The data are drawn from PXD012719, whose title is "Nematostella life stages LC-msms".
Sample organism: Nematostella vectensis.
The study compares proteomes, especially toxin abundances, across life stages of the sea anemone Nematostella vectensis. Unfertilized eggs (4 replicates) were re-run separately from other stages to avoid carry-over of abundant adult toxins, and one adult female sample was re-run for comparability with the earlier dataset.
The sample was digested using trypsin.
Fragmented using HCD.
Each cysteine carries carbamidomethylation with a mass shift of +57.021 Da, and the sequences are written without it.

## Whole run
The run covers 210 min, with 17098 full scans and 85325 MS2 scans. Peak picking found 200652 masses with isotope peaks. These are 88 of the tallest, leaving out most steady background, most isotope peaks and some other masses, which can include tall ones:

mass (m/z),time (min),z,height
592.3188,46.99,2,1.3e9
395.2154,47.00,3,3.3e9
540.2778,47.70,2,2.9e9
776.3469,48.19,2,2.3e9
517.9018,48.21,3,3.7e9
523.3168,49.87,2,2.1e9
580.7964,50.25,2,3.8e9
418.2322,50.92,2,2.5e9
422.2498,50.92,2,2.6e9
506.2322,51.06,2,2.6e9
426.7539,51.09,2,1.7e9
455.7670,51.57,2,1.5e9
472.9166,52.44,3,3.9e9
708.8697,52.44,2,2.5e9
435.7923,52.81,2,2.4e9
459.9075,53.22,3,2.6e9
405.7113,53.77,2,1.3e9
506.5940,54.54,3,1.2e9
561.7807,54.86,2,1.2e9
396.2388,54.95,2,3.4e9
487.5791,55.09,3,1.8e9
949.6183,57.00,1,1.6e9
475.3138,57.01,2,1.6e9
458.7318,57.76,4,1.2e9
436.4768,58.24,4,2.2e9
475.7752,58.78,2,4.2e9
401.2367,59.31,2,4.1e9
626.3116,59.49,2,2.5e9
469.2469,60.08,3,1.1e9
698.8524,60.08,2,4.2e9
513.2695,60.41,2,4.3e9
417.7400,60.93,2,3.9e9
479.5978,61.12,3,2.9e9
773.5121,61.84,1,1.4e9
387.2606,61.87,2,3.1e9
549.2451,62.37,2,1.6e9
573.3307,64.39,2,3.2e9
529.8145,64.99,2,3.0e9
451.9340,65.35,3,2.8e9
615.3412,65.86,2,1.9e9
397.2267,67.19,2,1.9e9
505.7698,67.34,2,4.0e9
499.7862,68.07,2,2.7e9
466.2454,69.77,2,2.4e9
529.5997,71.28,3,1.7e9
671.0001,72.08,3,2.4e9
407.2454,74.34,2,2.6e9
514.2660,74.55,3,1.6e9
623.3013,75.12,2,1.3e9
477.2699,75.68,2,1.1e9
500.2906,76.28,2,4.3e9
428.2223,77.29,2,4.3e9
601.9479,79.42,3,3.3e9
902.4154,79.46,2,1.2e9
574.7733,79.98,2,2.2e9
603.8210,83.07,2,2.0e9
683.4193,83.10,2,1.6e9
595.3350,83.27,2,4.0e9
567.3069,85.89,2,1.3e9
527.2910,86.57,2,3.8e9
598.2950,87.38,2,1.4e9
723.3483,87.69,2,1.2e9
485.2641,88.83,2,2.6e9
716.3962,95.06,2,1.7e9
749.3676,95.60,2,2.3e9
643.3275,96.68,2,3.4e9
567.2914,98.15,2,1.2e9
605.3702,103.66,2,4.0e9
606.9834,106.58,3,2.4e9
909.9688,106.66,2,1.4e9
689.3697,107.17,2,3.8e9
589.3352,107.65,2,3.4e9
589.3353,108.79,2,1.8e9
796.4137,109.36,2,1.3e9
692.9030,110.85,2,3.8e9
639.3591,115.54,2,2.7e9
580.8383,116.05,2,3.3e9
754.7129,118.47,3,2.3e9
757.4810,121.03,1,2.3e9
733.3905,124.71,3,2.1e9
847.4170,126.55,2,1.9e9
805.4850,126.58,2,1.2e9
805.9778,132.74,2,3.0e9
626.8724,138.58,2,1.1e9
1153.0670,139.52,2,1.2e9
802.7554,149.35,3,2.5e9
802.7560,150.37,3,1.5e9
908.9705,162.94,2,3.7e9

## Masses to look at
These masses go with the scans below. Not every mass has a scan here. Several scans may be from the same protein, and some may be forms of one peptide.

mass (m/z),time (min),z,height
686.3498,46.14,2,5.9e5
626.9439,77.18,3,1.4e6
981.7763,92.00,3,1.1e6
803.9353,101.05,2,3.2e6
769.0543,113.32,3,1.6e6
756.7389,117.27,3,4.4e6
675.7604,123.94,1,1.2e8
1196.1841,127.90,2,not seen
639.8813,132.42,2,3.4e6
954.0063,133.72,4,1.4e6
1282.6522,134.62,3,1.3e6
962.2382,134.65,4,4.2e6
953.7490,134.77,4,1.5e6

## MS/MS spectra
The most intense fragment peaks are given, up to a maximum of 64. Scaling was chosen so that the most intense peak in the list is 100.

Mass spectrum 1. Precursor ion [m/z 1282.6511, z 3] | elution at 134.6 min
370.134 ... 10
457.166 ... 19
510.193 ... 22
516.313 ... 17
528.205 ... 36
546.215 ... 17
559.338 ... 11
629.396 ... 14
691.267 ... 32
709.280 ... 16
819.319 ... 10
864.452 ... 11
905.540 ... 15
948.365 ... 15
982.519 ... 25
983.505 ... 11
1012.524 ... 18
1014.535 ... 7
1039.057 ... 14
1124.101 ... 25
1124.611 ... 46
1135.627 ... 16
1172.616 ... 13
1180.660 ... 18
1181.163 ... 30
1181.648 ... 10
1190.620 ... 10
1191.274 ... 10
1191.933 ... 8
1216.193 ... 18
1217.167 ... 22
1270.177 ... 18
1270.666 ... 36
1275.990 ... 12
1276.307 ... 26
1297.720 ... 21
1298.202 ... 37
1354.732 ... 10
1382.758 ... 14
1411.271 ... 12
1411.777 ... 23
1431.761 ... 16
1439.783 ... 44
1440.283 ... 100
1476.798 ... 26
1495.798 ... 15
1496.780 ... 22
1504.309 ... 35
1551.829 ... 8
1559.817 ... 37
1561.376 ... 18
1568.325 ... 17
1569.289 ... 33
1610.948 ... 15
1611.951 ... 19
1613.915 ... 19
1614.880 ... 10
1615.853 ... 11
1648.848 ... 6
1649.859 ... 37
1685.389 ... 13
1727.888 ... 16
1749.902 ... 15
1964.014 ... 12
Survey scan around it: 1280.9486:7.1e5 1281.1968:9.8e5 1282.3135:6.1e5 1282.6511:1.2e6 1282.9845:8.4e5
Candidate: DGTGGSAYQEGGGLYALGLIHVNHGGNITEYLLQQLK picked at isotope +2 - near certain, 99%
From: 26S proteasome non-ATPase regulatory subunit 1 (NEMVEDRAFT_v1g193603, A7SUA4)
Interpreted peaks: y4 (516.313), y5 (629.396), y7 (905.540), y9 (1135.627), y13 (1476.798), y15 (1727.888), y15++ (864.452), y17 (1964.014), y17++ (982.519), y18++ (1039.057), y20++ (1124.101), y21++ (1180.660), y22++ (1216.193), y23++ (1297.720), y25++ (1382.758), y26++ (1411.271), y27++ (1439.783), y28++ (1504.309), y29++ (1568.325), y30++ (1649.859), y31++ (1685.389), b7 (546.215), b8 (709.280), y28-NH3++ (1495.798), y29-NH3++ (1559.817), b5-H2O (370.134), b6-H2O (457.166), b7-H2O (528.205), b8-H2O (691.267), b9-H2O (819.319), b10-H2O (948.365), parent-H2O+++ (1275.990), parent-NH3+++ (1276.307), y20++ isotope (1124.611), y21++ isotope (1181.163), y26++ isotope (1411.777), y27++ isotope (1440.283)

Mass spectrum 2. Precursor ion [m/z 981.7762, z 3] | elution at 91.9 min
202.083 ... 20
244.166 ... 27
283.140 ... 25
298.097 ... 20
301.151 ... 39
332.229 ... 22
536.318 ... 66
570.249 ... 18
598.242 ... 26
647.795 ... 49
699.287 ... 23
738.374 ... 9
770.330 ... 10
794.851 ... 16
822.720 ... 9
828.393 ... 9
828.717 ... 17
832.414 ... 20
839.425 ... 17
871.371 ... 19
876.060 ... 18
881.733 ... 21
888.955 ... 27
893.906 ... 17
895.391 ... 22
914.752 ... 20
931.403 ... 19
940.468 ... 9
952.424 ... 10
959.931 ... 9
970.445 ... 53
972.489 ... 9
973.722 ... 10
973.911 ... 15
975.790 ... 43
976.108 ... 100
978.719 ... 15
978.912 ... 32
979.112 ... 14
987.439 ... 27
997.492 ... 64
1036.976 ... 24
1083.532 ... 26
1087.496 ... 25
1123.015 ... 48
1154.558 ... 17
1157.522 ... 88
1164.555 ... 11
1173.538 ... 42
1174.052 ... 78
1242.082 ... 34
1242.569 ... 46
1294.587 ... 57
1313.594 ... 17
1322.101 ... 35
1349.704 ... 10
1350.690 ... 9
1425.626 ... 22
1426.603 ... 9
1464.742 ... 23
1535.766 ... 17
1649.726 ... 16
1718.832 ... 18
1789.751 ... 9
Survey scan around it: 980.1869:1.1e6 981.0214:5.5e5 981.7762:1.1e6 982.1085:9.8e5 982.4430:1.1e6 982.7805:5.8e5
Candidate: NSVCHTATVIANSYMHCGTTSDTFLR - near certain, 99%
From: 26S proteasome non-ATPase regulatory subunit 1 (NEMVEDRAFT_v1g193603, A7SUA4)
Interpreted peaks: y4 (536.318), y6 (738.374), y7 (839.425), y8 (940.468), y9 (997.492), y10 (1157.522), y11 (1294.587), y11++ (647.795), y12 (1425.626), y13++ (794.851), y15 (1789.751), y15++ (895.391), y17++ (987.439), y18++ (1036.976), y19++ (1087.496), y20++ (1123.015), y21++ (1173.538), y22++ (1242.082), y23++ (1322.101), y23+++ (881.733), y24+++ (914.752), b2 (202.083), b3 (301.151), b5 (598.242), b6 (699.287), b7 (770.330), b8 (871.371), b9 (970.445), b10 (1083.532), b11 (1154.558), b15 (1649.726), b16++ (893.906), b17++ (973.911), y21-H2O++ (1164.555), y23-NH3++ (1313.594), b3-H2O (283.140), b9-H2O (952.424), a5 (570.249), parent-H2O+++ (975.790), parent-NH3+++ (976.108), CH internal (298.097)

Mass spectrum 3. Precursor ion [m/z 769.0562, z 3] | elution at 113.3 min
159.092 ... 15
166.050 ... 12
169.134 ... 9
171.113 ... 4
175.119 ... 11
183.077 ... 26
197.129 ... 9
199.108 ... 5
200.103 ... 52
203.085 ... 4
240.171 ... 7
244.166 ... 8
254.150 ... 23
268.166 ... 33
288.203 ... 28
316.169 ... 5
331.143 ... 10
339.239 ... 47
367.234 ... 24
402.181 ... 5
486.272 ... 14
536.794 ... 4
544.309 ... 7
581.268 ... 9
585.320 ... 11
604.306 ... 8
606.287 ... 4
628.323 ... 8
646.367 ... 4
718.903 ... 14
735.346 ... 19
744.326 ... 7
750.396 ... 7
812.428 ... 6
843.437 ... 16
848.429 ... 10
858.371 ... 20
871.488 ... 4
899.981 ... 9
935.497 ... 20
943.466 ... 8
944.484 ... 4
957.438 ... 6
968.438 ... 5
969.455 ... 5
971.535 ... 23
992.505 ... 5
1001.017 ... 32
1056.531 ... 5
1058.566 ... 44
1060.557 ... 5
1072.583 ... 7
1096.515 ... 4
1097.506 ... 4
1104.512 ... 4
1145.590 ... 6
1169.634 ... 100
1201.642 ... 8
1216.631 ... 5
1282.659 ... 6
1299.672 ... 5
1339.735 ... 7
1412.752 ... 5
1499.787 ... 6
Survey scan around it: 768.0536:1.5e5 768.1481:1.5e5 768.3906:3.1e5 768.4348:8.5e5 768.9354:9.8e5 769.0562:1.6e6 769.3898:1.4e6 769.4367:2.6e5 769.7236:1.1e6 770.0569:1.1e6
Candidate: DPVVQQLQAQVQSFQSESQR picked at isotope +3 - toss-up, 50% or TIDEEELSFPTAGQVSAPTRR picked at isotope +1 - long shot, 15%
Different peptides fit this precursor.
From: Enhancer of mRNA-decapping protein 4 C-terminal domain-containing protein (NEMVEDRAFT_v1g220599, A7T0T8), if the peptide is right
Interpreted peaks under the best match: y1 (175.119), y5 (606.287), y8 (968.438), y9 (1096.515)

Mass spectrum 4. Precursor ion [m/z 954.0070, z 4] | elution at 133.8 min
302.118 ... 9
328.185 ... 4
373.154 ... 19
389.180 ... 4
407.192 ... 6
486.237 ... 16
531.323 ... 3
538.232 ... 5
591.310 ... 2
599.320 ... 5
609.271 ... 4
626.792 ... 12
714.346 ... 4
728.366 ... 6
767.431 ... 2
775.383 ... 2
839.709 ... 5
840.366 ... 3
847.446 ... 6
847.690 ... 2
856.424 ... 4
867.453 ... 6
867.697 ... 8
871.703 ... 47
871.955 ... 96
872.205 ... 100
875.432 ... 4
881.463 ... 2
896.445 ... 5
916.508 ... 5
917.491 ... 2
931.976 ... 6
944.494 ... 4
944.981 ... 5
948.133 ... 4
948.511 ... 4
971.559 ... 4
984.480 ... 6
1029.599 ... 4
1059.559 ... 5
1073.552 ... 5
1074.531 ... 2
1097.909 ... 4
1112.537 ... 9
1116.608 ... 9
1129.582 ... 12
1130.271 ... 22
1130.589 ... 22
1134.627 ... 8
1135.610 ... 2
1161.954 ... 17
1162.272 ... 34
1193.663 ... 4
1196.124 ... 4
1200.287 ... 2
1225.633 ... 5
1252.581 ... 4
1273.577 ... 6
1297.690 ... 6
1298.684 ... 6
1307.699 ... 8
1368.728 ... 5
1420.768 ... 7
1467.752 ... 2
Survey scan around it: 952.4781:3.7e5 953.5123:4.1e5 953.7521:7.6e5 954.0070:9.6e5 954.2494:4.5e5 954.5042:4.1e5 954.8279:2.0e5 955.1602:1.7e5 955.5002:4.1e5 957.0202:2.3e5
Candidate: VDIPPDSTSAVRPEDPSILQLIELIQQQHSEISR picked at isotope +2 - very likely, 90%
From: Enhancer of mRNA-decapping protein 4 C-terminal domain-containing protein (NEMVEDRAFT_v1g220599, A7T0T8)
Interpreted peaks: y5 (591.310), y6 (728.366), y7 (856.424), y8 (984.480), y9 (1112.537), y10 (1225.633), y12 (1467.752), y19++ (1116.608), y30+++ (1129.582), y31+++ (1161.954), y31++++ (871.703), b3 (328.185), y31++++ isotope (871.955), y31++++ 2nd isotope (872.205)

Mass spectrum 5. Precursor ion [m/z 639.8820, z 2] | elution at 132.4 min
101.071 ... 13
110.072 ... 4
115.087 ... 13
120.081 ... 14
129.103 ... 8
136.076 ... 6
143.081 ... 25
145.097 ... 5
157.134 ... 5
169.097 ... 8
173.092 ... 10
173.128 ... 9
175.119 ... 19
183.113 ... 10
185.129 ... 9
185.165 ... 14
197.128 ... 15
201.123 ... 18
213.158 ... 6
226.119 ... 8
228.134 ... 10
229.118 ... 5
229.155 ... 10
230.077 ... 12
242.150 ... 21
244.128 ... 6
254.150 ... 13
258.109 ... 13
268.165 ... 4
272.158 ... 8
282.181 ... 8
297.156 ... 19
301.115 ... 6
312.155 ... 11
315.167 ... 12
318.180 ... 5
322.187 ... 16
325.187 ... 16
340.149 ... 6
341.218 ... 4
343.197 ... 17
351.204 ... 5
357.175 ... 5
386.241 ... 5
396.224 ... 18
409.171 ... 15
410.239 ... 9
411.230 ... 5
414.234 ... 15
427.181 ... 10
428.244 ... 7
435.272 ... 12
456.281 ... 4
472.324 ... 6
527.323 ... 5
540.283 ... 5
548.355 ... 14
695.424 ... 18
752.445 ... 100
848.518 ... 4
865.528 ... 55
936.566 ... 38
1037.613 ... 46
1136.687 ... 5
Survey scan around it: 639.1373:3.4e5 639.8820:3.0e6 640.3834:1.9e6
Candidate: AAVTALGFILFR - near certain, 99%
From: 26S proteasome non-ATPase regulatory subunit 1 (NEMVEDRAFT_v1g193603, A7SUA4)
Interpreted peaks: y1 (175.119), y2 (322.187), y3 (435.272), y4 (548.355), y5 (695.424), y6 (752.445), y7 (865.528), y8 (936.566), y9 (1037.613), y10 (1136.687), b2 (143.081), b3 (242.150), b4 (343.197), b5 (414.234), b6 (527.323), b4-H2O (325.187), b5-H2O (396.224), a2 (115.087), a5 (386.241), TA-CO internal (145.097), AL-CO internal (157.134), TA internal (173.092), VT-CO internal (173.128), VT-H2O internal (183.113), AL internal (185.129), VT internal (201.123), LGF internal (318.180), imm(F) (120.081)

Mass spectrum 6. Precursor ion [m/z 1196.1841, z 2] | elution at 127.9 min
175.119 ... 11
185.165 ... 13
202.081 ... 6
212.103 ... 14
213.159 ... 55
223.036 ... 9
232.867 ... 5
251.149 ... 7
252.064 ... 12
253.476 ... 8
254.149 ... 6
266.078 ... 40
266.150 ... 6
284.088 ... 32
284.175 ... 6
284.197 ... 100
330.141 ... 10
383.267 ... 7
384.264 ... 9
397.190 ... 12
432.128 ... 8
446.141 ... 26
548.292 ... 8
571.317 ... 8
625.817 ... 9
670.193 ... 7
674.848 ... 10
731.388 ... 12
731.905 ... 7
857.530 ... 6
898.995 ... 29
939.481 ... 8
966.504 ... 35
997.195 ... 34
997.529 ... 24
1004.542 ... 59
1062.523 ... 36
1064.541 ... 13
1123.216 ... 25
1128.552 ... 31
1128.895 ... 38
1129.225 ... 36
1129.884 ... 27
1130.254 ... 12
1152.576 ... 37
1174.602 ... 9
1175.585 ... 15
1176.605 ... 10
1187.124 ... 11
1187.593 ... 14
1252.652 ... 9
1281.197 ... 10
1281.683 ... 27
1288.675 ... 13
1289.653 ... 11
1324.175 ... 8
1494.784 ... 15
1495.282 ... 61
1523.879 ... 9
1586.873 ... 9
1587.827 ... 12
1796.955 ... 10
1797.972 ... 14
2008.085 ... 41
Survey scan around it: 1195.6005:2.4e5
Candidate: VIAVPNPLGGALIIGQESITYHK picked at isotope +1 - very likely, 90%
From: DNA damage-binding protein 1 (NEMVEDRAFT_v1g241997, A7S0J1)
Interpreted peaks: y2 (284.175), y4 (548.292), y9 (1062.523), y10 (1175.585), y11 (1288.675), y15 (1586.873), y17 (1796.955), y17++ (898.995), y19 (2008.085), y19++ (1004.542), b2 (213.159), b3 (284.197), b4 (383.267), a2 (185.165), y17 isotope (1797.972)

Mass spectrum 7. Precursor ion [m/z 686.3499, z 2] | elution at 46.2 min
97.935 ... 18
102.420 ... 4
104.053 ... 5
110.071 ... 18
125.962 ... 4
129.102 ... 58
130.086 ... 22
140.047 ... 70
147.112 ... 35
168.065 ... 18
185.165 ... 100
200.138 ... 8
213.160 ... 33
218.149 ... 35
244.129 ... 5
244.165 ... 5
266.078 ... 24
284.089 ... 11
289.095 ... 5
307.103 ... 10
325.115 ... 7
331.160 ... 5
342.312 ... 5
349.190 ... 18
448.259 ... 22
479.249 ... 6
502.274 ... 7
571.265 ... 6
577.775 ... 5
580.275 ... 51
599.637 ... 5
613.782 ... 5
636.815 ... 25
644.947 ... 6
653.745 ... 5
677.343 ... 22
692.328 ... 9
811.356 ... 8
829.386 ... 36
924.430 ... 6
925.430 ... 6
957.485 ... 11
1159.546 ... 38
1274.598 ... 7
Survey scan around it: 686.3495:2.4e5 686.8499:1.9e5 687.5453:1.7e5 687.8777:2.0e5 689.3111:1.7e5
Candidate: VISDKHEDVMAK - near certain, 99%
From: 26S proteasome non-ATPase regulatory subunit 1 (NEMVEDRAFT_v1g193603, A7SUA4)
Interpreted peaks: y1 (147.112), y2 (218.149), y3 (349.190), y4 (448.259), y6 (692.328), y7 (829.386), y8 (957.485), y8++ (479.249), y10 (1159.546), y10++ (580.275), y11++ (636.815), b2 (213.160), b8 (924.430), b10++ (577.775), y1-H2O (129.102), y1-NH3 (130.086), y2-H2O (200.138), y10-H2O++ (571.265), a2 (185.165), parent-H2O++ (677.343), DK internal (244.129), SDK internal (331.160), imm(M) (104.053), imm(H) (110.071), b8 isotope (925.430)

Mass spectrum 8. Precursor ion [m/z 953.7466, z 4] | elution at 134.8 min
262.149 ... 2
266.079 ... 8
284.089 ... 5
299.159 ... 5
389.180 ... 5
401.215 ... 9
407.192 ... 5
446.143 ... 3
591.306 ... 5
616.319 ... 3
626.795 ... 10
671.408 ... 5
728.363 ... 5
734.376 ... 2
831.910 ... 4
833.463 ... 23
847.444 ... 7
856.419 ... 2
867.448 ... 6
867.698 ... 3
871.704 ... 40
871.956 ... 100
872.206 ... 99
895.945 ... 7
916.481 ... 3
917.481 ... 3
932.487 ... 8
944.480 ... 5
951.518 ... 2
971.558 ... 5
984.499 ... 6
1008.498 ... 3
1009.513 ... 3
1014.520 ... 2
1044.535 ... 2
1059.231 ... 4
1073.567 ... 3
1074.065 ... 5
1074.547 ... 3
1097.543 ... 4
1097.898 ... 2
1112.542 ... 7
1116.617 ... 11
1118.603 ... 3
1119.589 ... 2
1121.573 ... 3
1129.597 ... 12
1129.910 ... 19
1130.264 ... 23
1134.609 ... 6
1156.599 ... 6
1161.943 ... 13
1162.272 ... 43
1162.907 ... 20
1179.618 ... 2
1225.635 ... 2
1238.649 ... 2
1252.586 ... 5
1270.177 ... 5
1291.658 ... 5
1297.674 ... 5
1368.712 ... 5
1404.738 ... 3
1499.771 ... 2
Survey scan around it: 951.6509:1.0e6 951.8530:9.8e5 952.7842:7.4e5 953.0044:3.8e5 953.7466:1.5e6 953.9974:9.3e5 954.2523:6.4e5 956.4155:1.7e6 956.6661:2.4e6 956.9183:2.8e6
Candidate: VDIPPDSTSAVRPEDPSILQLIELIQQQHSEISR picked at isotope +1 - long shot, 15% or VDIPPDSTSAVR(+0.98)PEDPSILQLIELIQQQHSEISR - long shot, 10% or VDIPPDSTSAVRPEDPSILQ(+0.98)LIELIQQQHSEISR - long shot, 5%
From: Enhancer of mRNA-decapping protein 4 C-terminal domain-containing protein (NEMVEDRAFT_v1g220599, A7T0T8), if the peptide is right
Interpreted peaks under the best match: y2 (262.149), y5 (591.306), y6 (728.363), y7 (856.419), y8 (984.499), y9 (1112.542), y10 (1225.635), y12++ (734.376), y19++ (1116.617), y30+++ (1129.597), y31+++ (1161.943), y31++++ (871.704), b12 (1238.649), y31++++ isotope (871.956), y31++++ 2nd isotope (872.206), y31+++ isotope (1162.272)

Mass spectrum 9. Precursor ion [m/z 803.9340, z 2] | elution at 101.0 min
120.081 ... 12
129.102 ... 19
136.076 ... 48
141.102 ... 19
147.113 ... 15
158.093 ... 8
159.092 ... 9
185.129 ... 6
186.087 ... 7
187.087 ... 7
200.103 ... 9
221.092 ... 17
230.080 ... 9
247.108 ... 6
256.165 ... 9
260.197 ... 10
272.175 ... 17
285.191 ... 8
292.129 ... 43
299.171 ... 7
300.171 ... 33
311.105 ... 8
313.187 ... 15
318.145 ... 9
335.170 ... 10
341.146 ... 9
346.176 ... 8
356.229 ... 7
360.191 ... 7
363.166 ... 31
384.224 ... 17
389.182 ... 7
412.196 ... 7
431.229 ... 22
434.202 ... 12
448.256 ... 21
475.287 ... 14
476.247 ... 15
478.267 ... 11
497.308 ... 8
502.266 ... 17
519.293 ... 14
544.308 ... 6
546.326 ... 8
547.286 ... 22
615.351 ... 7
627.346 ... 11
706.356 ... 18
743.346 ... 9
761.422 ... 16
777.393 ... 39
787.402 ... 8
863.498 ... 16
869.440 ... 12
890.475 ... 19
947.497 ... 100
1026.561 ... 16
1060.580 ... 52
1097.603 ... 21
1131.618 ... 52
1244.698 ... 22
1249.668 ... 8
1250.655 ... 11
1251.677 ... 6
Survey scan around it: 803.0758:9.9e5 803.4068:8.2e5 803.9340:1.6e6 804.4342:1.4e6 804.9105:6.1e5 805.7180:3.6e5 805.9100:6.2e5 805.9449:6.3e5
Candidate: YGAALALGIACAGTGLK - near certain, 99%
From: 26S proteasome non-ATPase regulatory subunit 1 (NEMVEDRAFT_v1g193603, A7SUA4)
Interpreted peaks: y1 (147.113), y2 (260.197), y5 (475.287), y6 (546.326), y7 (706.356), y8 (777.393), y9 (890.475), y10 (947.497), y11 (1060.580), y12 (1131.618), y13 (1244.698), b2 (221.092), b3 (292.129), b4 (363.166), b5 (476.247), b6 (547.286), y1-H2O (129.102), a4 (335.170), a5 (448.256), a6 (519.293), AL internal (185.129), GAA internal (200.103), AAL internal (256.165), GAAL internal (313.187), imm(Y) (136.076)

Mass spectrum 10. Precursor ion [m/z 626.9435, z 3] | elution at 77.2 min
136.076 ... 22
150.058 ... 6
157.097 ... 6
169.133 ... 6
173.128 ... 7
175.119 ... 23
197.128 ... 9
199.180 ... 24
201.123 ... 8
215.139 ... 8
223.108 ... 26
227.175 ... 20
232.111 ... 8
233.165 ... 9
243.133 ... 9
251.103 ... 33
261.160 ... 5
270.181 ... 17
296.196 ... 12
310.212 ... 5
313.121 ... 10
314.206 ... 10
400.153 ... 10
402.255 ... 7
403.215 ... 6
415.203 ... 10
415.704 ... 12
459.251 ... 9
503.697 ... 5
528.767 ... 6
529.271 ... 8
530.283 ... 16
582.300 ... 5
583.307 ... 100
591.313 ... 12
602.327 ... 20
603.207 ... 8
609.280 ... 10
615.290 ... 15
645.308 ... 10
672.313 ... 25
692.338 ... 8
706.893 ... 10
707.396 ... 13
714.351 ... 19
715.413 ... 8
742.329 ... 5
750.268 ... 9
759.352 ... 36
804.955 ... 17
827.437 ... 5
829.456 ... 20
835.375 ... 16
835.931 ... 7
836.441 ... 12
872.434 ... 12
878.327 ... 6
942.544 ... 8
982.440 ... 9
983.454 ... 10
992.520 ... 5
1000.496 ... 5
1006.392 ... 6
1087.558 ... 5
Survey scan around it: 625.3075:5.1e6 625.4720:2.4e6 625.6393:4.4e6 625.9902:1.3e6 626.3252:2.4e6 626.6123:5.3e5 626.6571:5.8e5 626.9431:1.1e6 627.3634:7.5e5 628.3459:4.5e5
Candidate: SCHSMFQQINDAFHR picked at isotope +1 - near certain, 99%
From: Enhancer of mRNA-decapping protein 4 C-terminal domain-containing protein (NEMVEDRAFT_v1g220599, A7T0T8)
Interpreted peaks: y1 (175.119), y3 (459.251), y4 (530.283), y5 (645.308), y6 (759.352), y7 (872.434), y8 (1000.496), b5 (603.207), b6 (750.268), b7 (878.327), b8 (1006.392), b8++ (503.697), y6-NH3 (742.329)

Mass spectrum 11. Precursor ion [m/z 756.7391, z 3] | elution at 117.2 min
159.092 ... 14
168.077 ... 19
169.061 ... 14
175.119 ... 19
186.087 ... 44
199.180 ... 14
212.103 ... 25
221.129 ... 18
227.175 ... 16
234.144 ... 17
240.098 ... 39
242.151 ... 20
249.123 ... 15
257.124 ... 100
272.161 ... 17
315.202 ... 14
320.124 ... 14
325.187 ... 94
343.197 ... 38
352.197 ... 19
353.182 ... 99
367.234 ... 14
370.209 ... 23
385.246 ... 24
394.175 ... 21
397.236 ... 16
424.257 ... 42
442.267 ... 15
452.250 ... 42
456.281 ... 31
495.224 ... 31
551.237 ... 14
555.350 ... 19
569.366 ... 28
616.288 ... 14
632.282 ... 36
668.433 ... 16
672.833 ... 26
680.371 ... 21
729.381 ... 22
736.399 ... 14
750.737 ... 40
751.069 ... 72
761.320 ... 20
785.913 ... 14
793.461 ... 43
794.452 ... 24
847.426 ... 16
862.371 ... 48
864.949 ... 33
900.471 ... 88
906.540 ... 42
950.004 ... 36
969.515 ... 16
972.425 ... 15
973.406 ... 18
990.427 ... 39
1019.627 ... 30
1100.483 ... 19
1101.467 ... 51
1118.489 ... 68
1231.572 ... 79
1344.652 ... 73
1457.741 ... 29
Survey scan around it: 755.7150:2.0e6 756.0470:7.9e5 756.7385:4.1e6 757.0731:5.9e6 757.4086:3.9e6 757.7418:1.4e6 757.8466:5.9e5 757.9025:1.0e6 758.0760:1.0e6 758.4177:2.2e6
Candidate: QGALVASALILIQQTEHTCSK - near certain, 99%
From: 26S proteasome non-ATPase regulatory subunit 1 (NEMVEDRAFT_v1g193603, A7SUA4)
Interpreted peaks: y2 (234.144), y3 (394.175), y4 (495.224), y5 (632.282), y6 (761.320), y7 (862.371), y8 (990.427), y9 (1118.489), y10 (1231.572), y10++ (616.288), y11 (1344.652), y11++ (672.833), y12 (1457.741), y12++ (729.381), y13++ (785.913), y15++ (864.949), y16++ (900.471), y17++ (950.004), b2 (186.087), b3 (257.124), b4 (370.209), y8-H2O (972.425), y8-NH3 (973.406), y9-H2O (1100.483), y9-NH3 (1101.467), y9-NH3++ (551.237), b2-H2O (168.077), b2-NH3 (169.061), b3-NH3 (240.098), b4-H2O (352.197), b4-NH3 (353.182), b5-NH3 (452.250), b8-H2O (680.371), b9-H2O (793.461), b10-H2O (906.540), b11-H2O (1019.627), parent-H2O+++ (750.737), parent-NH3+++ (751.069), LI-CO internal (199.180), LI internal (227.175), IQ internal (242.151), SAL internal (272.161), ASAL internal (343.197), SALI internal (385.246)

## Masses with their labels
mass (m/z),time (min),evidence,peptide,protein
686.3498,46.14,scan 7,VISDKHEDVMAK,26S proteasome non-ATPase regulatory subunit 1 (A7SUA4)
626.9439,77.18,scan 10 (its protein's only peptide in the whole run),SCHSMFQQINDAFHR picked at isotope +1,Enhancer of mRNA-decapping protein 4 C-terminal domain-containing protein (A7T0T8) (rests on one peptide)
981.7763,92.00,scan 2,NSVCHTATVIANSYMHCGTTSDTFLR,26S proteasome non-ATPase regulatory subunit 1 (A7SUA4)
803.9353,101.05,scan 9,YGAALALGIACAGTGLK,26S proteasome non-ATPase regulatory subunit 1 (A7SUA4)
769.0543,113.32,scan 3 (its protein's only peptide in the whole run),DPVVQQLQAQVQSFQSESQR picked at isotope +3 (only a guess),"Enhancer of mRNA-decapping protein 4 C-terminal domain-containing protein (A7T0T8), if the peptide is right (rests on one peptide)"
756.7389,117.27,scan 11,QGALVASALILIQQTEHTCSK,26S proteasome non-ATPase regulatory subunit 1 (A7SUA4)
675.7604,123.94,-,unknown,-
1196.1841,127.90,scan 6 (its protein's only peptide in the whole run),VIAVPNPLGGALIIGQESITYHK picked at isotope +1,DNA damage-binding protein 1 (A7S0J1) (rests on one peptide)
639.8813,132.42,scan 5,AAVTALGFILFR,26S proteasome non-ATPase regulatory subunit 1 (A7SUA4)
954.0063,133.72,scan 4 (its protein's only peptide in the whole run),VDIPPDSTSAVRPEDPSILQLIELIQQQHSEISR picked at isotope +2,Enhancer of mRNA-decapping protein 4 C-terminal domain-containing protein (A7T0T8) (rests on one peptide)
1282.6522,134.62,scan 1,DGTGGSAYQEGGGLYALGLIHVNHGGNITEYLLQQLK picked at isotope +2,26S proteasome non-ATPase regulatory subunit 1 (A7SUA4)
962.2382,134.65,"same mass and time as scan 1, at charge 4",DGTGGSAYQEGGGLYALGLIHVNHGGNITEYLLQQLK picked at isotope +2,26S proteasome non-ATPase regulatory subunit 1 (A7SUA4)
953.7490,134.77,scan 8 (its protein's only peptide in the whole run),VDIPPDSTSAVRPEDPSILQLIELIQQQHSEISR picked at isotope +1 (only a guess),"Enhancer of mRNA-decapping protein 4 C-terminal domain-containing protein (A7T0T8), if the peptide is right (rests on one peptide)"

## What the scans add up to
- Scans 1, 2, 5, 7, 9 and 11: 6 peptides of 26S proteasome non-ATPase regulatory subunit 1 (NEMVEDRAFT_v1g193603, A7SUA4). These scans cover residues 372-397, 440-476, 627-638, 660-676, 695-715 and 726-737 of its 1002 residues.
- Scans 4 and 10: 2 peptides of Enhancer of mRNA-decapping protein 4 C-terminal domain-containing protein (NEMVEDRAFT_v1g220599, A7T0T8). These scans cover residues 461-494 and 626-640 of its 845 residues. Scans 3 and 8 may belong here too.